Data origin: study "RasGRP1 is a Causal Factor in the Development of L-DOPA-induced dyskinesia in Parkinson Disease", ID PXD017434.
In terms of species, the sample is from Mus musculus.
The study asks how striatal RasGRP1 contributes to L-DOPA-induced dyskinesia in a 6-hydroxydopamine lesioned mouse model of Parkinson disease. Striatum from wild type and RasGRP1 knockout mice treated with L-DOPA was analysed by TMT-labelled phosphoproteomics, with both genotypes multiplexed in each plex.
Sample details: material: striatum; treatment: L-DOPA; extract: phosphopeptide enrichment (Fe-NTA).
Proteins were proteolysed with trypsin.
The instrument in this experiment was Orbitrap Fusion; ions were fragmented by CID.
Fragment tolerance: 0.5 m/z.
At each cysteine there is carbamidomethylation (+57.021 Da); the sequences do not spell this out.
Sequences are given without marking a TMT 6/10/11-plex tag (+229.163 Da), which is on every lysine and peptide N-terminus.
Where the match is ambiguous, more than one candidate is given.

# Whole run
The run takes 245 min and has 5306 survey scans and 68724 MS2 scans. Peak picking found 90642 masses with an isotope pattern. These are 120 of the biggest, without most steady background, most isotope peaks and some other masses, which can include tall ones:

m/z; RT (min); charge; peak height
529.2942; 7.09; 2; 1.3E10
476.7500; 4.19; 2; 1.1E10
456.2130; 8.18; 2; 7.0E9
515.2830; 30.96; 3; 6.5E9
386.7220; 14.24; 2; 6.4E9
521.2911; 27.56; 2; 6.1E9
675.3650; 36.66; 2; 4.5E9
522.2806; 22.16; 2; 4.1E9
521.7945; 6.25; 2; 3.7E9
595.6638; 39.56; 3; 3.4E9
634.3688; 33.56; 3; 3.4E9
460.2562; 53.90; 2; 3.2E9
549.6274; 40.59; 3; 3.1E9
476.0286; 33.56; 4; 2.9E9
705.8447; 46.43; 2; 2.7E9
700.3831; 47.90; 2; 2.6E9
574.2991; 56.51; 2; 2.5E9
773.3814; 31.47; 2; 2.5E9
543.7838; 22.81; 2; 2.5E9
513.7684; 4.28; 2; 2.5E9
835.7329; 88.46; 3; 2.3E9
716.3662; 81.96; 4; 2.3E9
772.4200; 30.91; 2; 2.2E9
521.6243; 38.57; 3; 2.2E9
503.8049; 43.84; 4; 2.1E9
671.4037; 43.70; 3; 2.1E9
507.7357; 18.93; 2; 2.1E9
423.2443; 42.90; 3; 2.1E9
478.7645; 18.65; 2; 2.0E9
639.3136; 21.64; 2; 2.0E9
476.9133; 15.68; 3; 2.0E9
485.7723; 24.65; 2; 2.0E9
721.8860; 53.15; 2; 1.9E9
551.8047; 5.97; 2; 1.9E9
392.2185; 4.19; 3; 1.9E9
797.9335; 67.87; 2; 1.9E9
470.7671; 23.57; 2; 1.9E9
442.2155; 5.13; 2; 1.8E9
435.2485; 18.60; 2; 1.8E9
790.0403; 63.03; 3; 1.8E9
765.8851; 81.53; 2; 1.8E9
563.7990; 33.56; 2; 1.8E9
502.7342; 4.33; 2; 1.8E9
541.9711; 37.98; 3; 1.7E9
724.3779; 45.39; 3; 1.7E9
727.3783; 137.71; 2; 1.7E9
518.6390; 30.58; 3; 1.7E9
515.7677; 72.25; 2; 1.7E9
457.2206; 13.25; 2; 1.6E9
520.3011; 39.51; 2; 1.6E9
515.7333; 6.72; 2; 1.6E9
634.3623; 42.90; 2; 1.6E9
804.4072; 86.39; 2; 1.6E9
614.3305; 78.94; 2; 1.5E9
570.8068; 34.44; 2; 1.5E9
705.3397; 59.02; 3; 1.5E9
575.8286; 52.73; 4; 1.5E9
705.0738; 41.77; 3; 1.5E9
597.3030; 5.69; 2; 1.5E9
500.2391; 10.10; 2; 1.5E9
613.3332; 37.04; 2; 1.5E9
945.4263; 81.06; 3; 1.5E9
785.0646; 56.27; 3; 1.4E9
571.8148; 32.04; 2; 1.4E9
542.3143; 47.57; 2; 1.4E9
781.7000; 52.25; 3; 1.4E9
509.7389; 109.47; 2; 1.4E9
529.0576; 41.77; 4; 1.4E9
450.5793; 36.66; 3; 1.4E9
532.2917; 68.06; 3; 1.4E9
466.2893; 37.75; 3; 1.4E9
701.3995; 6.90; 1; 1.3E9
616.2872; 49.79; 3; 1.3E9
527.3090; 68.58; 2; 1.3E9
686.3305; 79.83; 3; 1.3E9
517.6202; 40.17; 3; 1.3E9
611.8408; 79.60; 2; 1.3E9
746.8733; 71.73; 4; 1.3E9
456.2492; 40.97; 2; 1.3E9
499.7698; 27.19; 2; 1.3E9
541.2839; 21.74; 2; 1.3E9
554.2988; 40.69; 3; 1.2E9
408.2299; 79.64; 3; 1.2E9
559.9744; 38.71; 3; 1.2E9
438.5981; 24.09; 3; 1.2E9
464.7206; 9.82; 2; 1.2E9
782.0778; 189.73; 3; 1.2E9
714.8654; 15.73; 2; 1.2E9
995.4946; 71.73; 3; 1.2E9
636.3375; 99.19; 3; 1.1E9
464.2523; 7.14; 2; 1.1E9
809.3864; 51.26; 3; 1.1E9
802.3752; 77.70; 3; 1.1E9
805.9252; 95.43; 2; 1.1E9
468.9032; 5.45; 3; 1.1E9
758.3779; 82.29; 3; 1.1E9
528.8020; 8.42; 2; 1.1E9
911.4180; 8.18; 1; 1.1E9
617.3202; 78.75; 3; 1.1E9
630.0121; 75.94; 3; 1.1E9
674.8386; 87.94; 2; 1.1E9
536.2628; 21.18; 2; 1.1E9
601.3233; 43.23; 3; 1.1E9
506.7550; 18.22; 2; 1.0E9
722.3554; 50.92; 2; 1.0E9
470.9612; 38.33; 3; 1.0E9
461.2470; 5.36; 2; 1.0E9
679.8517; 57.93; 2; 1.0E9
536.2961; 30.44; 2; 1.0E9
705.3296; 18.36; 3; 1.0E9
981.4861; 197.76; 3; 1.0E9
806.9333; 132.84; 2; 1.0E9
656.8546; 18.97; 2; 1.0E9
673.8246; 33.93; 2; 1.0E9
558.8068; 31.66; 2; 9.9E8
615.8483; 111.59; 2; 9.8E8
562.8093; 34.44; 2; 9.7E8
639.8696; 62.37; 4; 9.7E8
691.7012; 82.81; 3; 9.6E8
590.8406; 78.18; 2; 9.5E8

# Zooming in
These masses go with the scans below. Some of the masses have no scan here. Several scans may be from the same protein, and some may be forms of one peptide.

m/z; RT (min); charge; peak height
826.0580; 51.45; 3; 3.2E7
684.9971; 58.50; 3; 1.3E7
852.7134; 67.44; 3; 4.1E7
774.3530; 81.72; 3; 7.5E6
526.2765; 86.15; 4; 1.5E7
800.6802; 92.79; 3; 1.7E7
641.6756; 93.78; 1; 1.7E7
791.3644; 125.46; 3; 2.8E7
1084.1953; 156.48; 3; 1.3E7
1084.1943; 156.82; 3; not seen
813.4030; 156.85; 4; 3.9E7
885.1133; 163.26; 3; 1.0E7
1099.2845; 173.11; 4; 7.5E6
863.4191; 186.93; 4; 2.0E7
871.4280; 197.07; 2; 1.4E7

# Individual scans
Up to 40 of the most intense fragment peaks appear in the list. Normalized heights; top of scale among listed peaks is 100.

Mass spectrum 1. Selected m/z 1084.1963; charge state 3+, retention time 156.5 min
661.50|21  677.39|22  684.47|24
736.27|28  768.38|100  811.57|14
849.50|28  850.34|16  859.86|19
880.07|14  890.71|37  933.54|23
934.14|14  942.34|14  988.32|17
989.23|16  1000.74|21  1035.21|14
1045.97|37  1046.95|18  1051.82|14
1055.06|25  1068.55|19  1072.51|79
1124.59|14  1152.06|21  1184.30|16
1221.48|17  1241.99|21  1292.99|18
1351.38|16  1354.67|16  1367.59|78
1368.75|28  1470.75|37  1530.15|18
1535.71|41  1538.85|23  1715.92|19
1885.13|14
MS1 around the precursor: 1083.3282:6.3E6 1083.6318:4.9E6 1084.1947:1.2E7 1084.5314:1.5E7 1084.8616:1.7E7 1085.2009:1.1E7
Proposed peptides:
1. LLTPNPGYGTQVGTSPAPTT[Phospho]PTEEEDLR (confidence 70%)
2. LLTPNPGYGTQVGTSPAPTTPT[Phospho]EEEDLR (confidence 10%)
3. LLTPNPGYGTQVGTSPAPT[Phospho]TPTEEEDLR (confidence 10%)
The site of the modification is ambiguous.
Source protein: Mucolipin-1 (Mcoln1, Q99J21)
Peaks accounted for (first sequence): 661.50 is y5, 988.32 is y8, 1367.59 is y11, 684.47 is y11++, 1535.71 is y13, 890.71 is y16++, 1055.06 is y19++, 1241.99 is y23++, 1470.75 is b12, 1715.92 is b15, 942.34 is b17++, 1538.85 is b27++, 1045.97 is y19-H2O++, 1068.55 is b8-NH3, 1124.59 is b9-H2O, 1354.67 is b11-NH3, 849.50 is b15-H2O++, 933.54 is b17-H2O++, 1351.38 is b24-H2O++, 768.38 is b5 or y13++, 1051.82 is precursor-H3PO4+++, 1368.75 is y11 isotope

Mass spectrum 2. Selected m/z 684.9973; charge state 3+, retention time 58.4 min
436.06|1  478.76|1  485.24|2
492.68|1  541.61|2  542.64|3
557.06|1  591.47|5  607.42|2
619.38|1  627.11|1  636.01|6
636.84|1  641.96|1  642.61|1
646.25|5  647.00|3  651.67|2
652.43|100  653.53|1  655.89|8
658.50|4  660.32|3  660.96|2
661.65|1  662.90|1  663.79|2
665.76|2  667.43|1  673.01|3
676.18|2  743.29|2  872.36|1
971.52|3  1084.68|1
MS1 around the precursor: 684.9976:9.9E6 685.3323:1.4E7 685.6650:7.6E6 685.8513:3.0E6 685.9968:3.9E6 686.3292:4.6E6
Proposed peptides:
1. ES[Phospho]SREALVEPASESPR (confidence 40%)
2. ESS[Phospho]REALVEPASESPR (confidence 35%)
The site of the modification is ambiguous.
Source protein: Na(+)/H(+) exchange regulatory cofactor NHE-RF1 (Nherf1, P70441), if the peptide is right
Peaks accounted for (first sequence): 646.25 is y6, 743.29 is y7, 971.52 is y9, 591.47 is b8++, 647.00 is b9-H2O++, 652.43 is precursor-H3PO4+++

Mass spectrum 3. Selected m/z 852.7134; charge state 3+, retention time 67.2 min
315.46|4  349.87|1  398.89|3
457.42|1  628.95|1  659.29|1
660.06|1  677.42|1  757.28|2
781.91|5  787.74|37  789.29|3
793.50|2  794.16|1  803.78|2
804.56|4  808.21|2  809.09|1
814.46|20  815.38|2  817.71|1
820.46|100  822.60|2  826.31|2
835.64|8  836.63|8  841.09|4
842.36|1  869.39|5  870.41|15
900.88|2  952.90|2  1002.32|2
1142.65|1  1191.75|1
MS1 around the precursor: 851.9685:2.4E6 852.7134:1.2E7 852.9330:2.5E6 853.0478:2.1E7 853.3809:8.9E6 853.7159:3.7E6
Proposed peptides:
1. SAS[Phospho]SDTSEELNSQDS[Phospho]PKR (confidence 25%)
2. S[Phospho]ASSDTSEELNSQDS[Phospho]PKR (confidence 20%)
3. SASSDTS[Phospho]EELNSQDS[Phospho]PKR (confidence 15%)
4. SASS[Phospho]DTSEELNSQDS[Phospho]PKR (confidence 5%)
The site of the modification is ambiguous.
Source protein: Na(+)/H(+) exchange regulatory cofactor NHE-RF1 (Nherf1, P70441), if the peptide is right
Peaks accounted for (first sequence): 315.46 is y3++, 398.89 is y4++, 841.09 is y12-H2O++, 952.90 is y15-H3PO4++, 814.46 is b13-H2O++, 820.46 is precursor-H3PO4+++

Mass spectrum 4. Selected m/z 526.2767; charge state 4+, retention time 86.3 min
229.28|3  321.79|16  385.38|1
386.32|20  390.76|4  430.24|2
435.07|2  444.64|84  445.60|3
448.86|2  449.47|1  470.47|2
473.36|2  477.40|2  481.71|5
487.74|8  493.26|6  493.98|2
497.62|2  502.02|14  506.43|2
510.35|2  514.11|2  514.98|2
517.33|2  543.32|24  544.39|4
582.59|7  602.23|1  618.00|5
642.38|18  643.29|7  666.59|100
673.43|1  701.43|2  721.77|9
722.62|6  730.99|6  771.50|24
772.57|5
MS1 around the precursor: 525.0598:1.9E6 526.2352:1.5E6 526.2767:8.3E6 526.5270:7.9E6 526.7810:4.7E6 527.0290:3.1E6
Proposed peptides:
1. EALVEPASES[Phospho]PRPALAR (confidence 75%)
2. EALVEPAS[Phospho]ESPRPALAR (confidence 10%)
The site of the modification is ambiguous.
Source protein: Na(+)/H(+) exchange regulatory cofactor NHE-RF1 (Nherf1, P70441)
Peaks accounted for (first sequence): 390.76 is y7++, 666.59 is y12++, 444.64 is y12+++, 730.99 is y13++, 543.32 is b3, 642.38 is b4, 321.79 is b4++, 386.32 is b5++, 510.35 is y5-NH3, 721.77 is y13-H2O++, 701.43 is b11-H2O++, 771.50 is b5 or y14-H2O++, 502.02 is precursor-H3PO4++++, 544.39 is b3 isotope, 643.29 is b4 isotope

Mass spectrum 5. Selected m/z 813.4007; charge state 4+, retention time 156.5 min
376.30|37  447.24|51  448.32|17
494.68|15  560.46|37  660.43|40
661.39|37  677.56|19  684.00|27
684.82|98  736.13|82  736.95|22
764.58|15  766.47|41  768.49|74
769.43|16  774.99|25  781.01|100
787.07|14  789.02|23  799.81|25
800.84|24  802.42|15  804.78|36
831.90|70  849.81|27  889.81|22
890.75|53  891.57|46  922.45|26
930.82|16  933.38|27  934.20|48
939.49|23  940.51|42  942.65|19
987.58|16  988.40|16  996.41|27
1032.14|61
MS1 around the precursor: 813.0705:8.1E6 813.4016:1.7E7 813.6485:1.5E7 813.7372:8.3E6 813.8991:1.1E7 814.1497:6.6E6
Proposed peptides:
1. LLTPNPGYGTQVGTS[Phospho]PAPTTPTEEEDLR (confidence 45%)
2. LLTPNPGYGTQVGTSPAPTT[Phospho]PTEEEDLR (confidence 25%)
3. LLTPNPGYGTQVGTSPAPT[Phospho]TPTEEEDLR (confidence 10%)
The site of the modification is ambiguous.
Source protein: Mucolipin-1 (Mcoln1, Q99J21)
Peaks accounted for (first sequence): 988.40 is y8, 494.68 is y8++, 890.75 is y16++, 940.51 is y17++, 768.49 is b5, 922.45 is b7, 764.58 is b13++, 849.81 is b15-H3PO4++, 789.02 is precursor-H3PO4++++, 769.43 is b5 isotope

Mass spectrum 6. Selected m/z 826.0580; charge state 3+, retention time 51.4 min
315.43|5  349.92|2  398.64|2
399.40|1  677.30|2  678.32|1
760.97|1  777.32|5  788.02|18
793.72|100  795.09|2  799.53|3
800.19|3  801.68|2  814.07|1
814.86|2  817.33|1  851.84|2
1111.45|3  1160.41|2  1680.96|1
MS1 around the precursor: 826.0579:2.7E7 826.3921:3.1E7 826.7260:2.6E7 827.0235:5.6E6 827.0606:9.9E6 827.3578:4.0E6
Proposed peptides:
1. SASSDTSEELNSQDS[Phospho]PKR (confidence 55%)
Source protein: Na(+)/H(+) exchange regulatory cofactor NHE-RF1 (Nherf1, P70441), if the peptide is right
Peaks accounted for: 315.43 is y3++, 677.30 is b5, 349.92 is y4-H3PO4++, 793.72 is precursor-H3PO4+++

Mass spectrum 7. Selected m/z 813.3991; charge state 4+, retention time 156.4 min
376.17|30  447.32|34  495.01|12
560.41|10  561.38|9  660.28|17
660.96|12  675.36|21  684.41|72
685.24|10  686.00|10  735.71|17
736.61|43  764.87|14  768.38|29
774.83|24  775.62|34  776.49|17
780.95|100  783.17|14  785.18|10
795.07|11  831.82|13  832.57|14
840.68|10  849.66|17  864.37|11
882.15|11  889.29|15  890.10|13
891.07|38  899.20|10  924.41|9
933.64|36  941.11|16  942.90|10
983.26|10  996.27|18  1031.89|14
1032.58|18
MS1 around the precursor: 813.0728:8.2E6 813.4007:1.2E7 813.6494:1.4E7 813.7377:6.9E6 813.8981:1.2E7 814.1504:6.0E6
Proposed peptides:
1. LLTPNPGYGTQVGTSPAPTT[Phospho]PTEEEDLR (confidence 35%)
2. LLTPNPGYGTQVGTS[Phospho]PAPTTPTEEEDLR (confidence 10%)
3. LLTPNPGYGTQVGTSPAPT[Phospho]TPTEEEDLR (confidence 5%)
The site of the modification is ambiguous.
Source protein: Mucolipin-1 (Mcoln1, Q99J21), if the peptide is right
Peaks accounted for (first sequence): 495.01 is y8++, 684.41 is y11++, 891.07 is y16++, 768.38 is b5, 942.90 is b17++, 849.66 is b15-H2O++, 933.64 is b17-H2O++, 1032.58 is b19-H2O++

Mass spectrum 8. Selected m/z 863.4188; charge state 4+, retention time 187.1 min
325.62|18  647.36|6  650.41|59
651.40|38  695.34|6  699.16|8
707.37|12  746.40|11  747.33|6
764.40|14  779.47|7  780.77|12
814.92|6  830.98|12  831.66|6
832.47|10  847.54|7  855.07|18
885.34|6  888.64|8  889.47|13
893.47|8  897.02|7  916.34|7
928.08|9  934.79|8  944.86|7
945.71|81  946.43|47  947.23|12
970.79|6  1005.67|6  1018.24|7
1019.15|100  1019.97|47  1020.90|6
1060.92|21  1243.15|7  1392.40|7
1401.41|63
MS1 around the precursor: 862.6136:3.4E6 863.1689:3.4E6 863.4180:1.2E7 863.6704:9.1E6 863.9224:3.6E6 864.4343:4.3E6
Proposed peptides:
1. KTSFDQDS[Phospho]DVDIFPSDFTSEPPALPR as its M+1 isotope (confidence 40%)
2. KTS[Phospho]FDQDSDVDIFPSDFTSEPPALPR as its M+1 isotope (confidence 25%)
3. KT[Phospho]SFDQDSDVDIFPSDFTSEPPALPR as its M+1 isotope (confidence 10%)
The site of the modification is ambiguous.
Source protein: DNA topoisomerase 2-beta (Top2b, Q64511), if the peptide is right
Peaks accounted for (first sequence): 650.41 is y6, 325.62 is y6++, 779.47 is y7, 707.37 is y13++, 780.77 is y14++, 944.86 is y17++, 831.66 is b10++, 945.71 is b12++, 1019.15 is b13++, 699.16 is y13-NH3++

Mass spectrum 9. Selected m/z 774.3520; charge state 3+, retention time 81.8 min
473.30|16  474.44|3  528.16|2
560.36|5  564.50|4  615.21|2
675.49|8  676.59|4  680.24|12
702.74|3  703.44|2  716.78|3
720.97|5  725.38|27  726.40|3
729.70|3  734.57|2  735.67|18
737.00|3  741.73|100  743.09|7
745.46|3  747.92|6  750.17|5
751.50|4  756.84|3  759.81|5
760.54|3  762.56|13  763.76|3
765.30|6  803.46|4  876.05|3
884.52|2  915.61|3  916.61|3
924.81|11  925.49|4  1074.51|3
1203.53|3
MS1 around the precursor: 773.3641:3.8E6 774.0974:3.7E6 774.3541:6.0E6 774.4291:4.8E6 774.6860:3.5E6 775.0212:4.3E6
Proposed peptides:
1. S[Phospho]ASSDTSEELN[Deamidated]SQDSPK (confidence 55%)
Source protein: Na(+)/H(+) exchange regulatory cofactor NHE-RF1 (Nherf1, P70441), if the peptide is right
Peaks accounted for: 473.30 is y2, 560.36 is y3, 675.49 is y4, 803.46 is y5, 1074.51 is b8, 1203.53 is b9, 759.81 is b12++, 680.24 is y10-H2O++ or y10-NH3++, 924.81 is b15++ or b16-H3PO4++, 741.73 is precursor-H3PO4+++, 474.44 is y2 isotope, 676.59 is y4 isotope

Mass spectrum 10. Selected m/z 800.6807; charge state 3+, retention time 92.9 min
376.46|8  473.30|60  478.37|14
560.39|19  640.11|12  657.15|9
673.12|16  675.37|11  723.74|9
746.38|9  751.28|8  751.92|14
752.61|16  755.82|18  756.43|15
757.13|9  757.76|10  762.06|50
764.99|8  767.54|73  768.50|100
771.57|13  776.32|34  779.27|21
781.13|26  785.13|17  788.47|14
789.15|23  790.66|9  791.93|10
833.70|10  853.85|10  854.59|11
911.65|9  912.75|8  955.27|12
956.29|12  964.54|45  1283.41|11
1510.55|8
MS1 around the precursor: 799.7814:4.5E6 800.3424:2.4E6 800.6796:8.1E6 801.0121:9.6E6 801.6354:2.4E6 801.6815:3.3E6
Proposed peptides:
1. SAS[Phospho]SDTS[Phospho]EELNSQDSPK (confidence 25%)
2. SASS[Phospho]DTS[Phospho]EELNSQDSPK (confidence 20%)
3. SAS[Phospho]SDT[Phospho]SEELNSQDSPK (confidence 10%)
4. SASS[Phospho]DT[Phospho]SEELNSQDSPK (confidence 10%)
The site of the modification is ambiguous.
Source protein: Na(+)/H(+) exchange regulatory cofactor NHE-RF1 (Nherf1, P70441), if the peptide is right
Peaks accounted for (first sequence): 376.46 is y1, 473.30 is y2, 560.39 is y3, 675.37 is y4, 757.13 is b5, 1283.41 is b9, 1510.55 is b11, 755.82 is b11++, 964.54 is b15++, 854.59 is b13-H2O++, 955.27 is b15-H2O++, 768.50 is precursor-H3PO4+++

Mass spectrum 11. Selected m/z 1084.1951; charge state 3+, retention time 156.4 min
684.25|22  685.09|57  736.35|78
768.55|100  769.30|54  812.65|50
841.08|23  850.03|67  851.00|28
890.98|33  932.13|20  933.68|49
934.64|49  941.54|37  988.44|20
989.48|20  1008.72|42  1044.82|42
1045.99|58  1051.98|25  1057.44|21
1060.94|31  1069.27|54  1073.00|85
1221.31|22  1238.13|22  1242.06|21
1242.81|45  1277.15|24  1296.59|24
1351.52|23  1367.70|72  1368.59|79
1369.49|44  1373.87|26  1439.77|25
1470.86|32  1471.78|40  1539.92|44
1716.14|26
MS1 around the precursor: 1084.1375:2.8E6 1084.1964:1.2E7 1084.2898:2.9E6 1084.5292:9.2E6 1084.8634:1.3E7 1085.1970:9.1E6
Proposed peptides:
1. LLTPNPGYGTQVGTSPAPTT[Phospho]PTEEEDLR (confidence 45%)
2. LLTPNPGYGTQVGTSPAPT[Phospho]TPTEEEDLR (confidence 10%)
The site of the modification is ambiguous.
Source protein: Mucolipin-1 (Mcoln1, Q99J21), if the peptide is right
Peaks accounted for (first sequence): 988.44 is y8, 1367.70 is y11, 684.25 is y11++, 890.98 is y16++, 1242.06 is y23++, 768.55 is b5, 1470.86 is b12, 1716.14 is b15, 933.68 is b17-H2O++, 1351.52 is b24-H2O++, 1051.98 is precursor-H3PO4+++

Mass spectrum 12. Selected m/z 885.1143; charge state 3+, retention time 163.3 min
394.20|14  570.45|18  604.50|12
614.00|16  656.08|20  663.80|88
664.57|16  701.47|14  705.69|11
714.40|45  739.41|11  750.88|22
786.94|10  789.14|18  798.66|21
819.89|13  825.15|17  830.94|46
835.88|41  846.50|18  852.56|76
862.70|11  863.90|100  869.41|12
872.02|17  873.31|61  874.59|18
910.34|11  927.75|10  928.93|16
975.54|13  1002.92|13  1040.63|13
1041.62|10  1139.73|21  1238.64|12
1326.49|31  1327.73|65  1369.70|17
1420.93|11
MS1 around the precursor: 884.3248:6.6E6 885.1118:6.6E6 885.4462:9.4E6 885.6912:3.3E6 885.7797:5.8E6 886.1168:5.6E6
Proposed peptides:
1. LGSLTPEIVSTPSS[Phospho]PEEEDK (confidence 85%)
2. LGSLTPEIVSTPS[Phospho]SPEEEDK (confidence 5%)
The site of the modification is ambiguous.
Source protein: UBX domain-containing protein 2B (Ubxn2b, Q0KL01)
Peaks accounted for (first sequence): 975.54 is y6, 1326.49 is y9, 663.80 is y9++, 714.40 is y10++, 863.90 is y13++, 701.47 is b5, 1040.63 is b8, 614.00 is b10++, 1327.73 is b11, 830.94 is b14-H2O++, 798.66 is b6 or y12-H2O++, 1139.73 is b9 or b19++, 852.56 is precursor-H3PO4+++, 1041.62 is b8 isotope

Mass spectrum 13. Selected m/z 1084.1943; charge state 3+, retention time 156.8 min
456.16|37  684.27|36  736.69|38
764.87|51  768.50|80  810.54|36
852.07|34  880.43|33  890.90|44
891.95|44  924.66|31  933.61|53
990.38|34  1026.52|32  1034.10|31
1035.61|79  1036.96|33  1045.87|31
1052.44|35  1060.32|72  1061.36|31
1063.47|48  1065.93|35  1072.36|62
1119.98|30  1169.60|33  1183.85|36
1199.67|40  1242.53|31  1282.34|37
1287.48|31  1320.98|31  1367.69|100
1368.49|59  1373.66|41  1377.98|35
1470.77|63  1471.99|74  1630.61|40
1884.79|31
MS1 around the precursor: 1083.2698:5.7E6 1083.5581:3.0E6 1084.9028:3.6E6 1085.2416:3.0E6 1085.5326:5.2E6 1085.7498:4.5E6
Proposed peptides:
1. LLTPNPGYGTQVGTSPAPTT[Phospho]PTEEEDLR (confidence 30%)
2. LLTPNPGYGTQVGTS[Phospho]PAPTTPTEEEDLR (confidence 15%)
3. LLTPNPGYGTQVGTSPAPTTPT[Phospho]EEEDLR (confidence 5%)
The site of the modification is ambiguous.
Source protein: Mucolipin-1 (Mcoln1, Q99J21), if the peptide is right
Peaks accounted for (first sequence): 1169.60 is y9, 1367.69 is y11, 684.27 is y11++, 890.90 is y16++, 1242.53 is y23++, 456.16 is b2, 768.50 is b5, 1470.77 is b12, 933.61 is b17-H2O++, 1368.49 is y11 isotope

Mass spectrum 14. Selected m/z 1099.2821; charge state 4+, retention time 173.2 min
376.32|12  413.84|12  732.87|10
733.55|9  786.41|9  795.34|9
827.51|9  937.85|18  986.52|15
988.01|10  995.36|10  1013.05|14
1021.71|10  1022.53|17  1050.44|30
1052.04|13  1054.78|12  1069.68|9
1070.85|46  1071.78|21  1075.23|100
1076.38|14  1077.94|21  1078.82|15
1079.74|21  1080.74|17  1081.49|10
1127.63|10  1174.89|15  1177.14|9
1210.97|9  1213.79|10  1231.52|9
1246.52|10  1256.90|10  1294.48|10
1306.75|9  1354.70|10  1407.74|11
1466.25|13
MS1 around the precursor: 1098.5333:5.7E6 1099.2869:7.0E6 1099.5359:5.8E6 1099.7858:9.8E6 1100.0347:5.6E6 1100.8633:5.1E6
Proposed peptides:
1. VKAS[Phospho]PITNDGEDEFVPSDGLDKDEYAFS[Phospho]SGK (confidence 25%)
2. VKAS[Phospho]PITNDGEDEFVPSDGLDKDEYAFSS[Phospho]GK (confidence 20%)
3. VKASPIT[Phospho]NDGEDEFVPSDGLDKDEYAFS[Phospho]SGK (confidence 15%)
4. VKASPIT[Phospho]NDGEDEFVPSDGLDKDEYAFSS[Phospho]GK (confidence 10%)
The site of the modification is ambiguous.
Source protein: DNA topoisomerase 2-beta (Top2b, Q64511), if the peptide is right
Peaks accounted for (first sequence): 376.32 is y1, 1127.63 is y16++, 1177.14 is y17++, 732.87 is b9++, 1050.44 is y7-H2O, 1294.48 is y9-H2O, 786.41 is y10-H3PO4++, 986.52 is y14-H3PO4++, 413.84 is b4-H3PO4++, 1256.90 is b20-H3PO4++, 1021.71 is b5 or b14++, 1070.85 is b16-H3PO4++ or b15++, 1075.23 is precursor-H3PO4++++

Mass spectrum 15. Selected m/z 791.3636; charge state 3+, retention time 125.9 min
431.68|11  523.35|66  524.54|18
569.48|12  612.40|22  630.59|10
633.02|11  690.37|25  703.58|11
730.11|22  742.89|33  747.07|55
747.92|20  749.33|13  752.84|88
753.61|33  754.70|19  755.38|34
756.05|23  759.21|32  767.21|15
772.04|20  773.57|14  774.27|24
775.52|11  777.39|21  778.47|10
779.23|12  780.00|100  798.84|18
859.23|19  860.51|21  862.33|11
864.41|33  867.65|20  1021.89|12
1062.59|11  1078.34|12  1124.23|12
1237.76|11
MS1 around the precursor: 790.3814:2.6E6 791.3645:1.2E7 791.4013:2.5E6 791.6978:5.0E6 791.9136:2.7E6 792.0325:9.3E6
Proposed peptides:
1. LPSYGLCESGNTSSS[Phospho]PPGPR (confidence 70%)
2. LPSYGLCESGNTSS[Phospho]SPPGPR (confidence 15%)
The site of the modification is ambiguous.
Source protein: Calcium-binding and coiled-coil domain-containing protein 1 (Calcoco1, Q8CGU1)
Peaks accounted for (first sequence): 523.35 is y5, 690.37 is y6, 777.39 is y7, 864.41 is y8, 612.40 is y12++, 860.51 is b6, 759.21 is precursor-H3PO4+++, 524.54 is y5 isotope, 778.47 is y7 isotope

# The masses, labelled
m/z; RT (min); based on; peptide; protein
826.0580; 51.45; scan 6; SASSDTSEELNSQDS[Phospho]PKR (uncertain); Nherf1, if the peptide is right
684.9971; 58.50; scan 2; ES[Phospho]SREALVEPASESPR (only a guess); Nherf1, if the peptide is right
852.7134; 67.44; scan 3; SAS[Phospho]SDTSEELNSQDS[Phospho]PKR (only a guess); Nherf1, if the peptide is right
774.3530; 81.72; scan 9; S[Phospho]ASSDTSEELN[Deamidated]SQDSPK (uncertain); Nherf1, if the peptide is right
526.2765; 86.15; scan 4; EALVEPASES[Phospho]PRPALAR (site uncertain); Nherf1
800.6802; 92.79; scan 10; SAS[Phospho]SDTS[Phospho]EELNSQDSPK (only a guess); Nherf1, if the peptide is right
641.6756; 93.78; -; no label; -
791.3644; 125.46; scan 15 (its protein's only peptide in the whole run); LPSYGLCESGNTSSS[Phospho]PPGPR (site uncertain); Calcoco1 (rests on one peptide)
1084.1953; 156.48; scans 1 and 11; LLTPNPGYGTQVGTSPAPTT[Phospho]PTEEEDLR (site uncertain); Mcoln1
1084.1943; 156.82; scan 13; LLTPNPGYGTQVGTSPAPTT[Phospho]PTEEEDLR (only a guess); Mcoln1, if the peptide is right
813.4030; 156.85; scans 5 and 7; LLTPNPGYGTQVGTS[Phospho]PAPTTPTEEEDLR (site uncertain); Mcoln1
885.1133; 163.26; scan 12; LGSLTPEIVSTPSS[Phospho]PEEEDK (site uncertain); Ubxn2b
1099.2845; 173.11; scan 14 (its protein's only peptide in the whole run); VKAS[Phospho]PITNDGEDEFVPSDGLDKDEYAFS[Phospho]SGK (only a guess); Top2b, if the peptide is right (rests on one peptide)
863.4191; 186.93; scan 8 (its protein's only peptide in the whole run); KTSFDQDS[Phospho]DVDIFPSDFTSEPPALPR as its M+1 isotope (only a guess); Top2b, if the peptide is right (rests on one peptide)
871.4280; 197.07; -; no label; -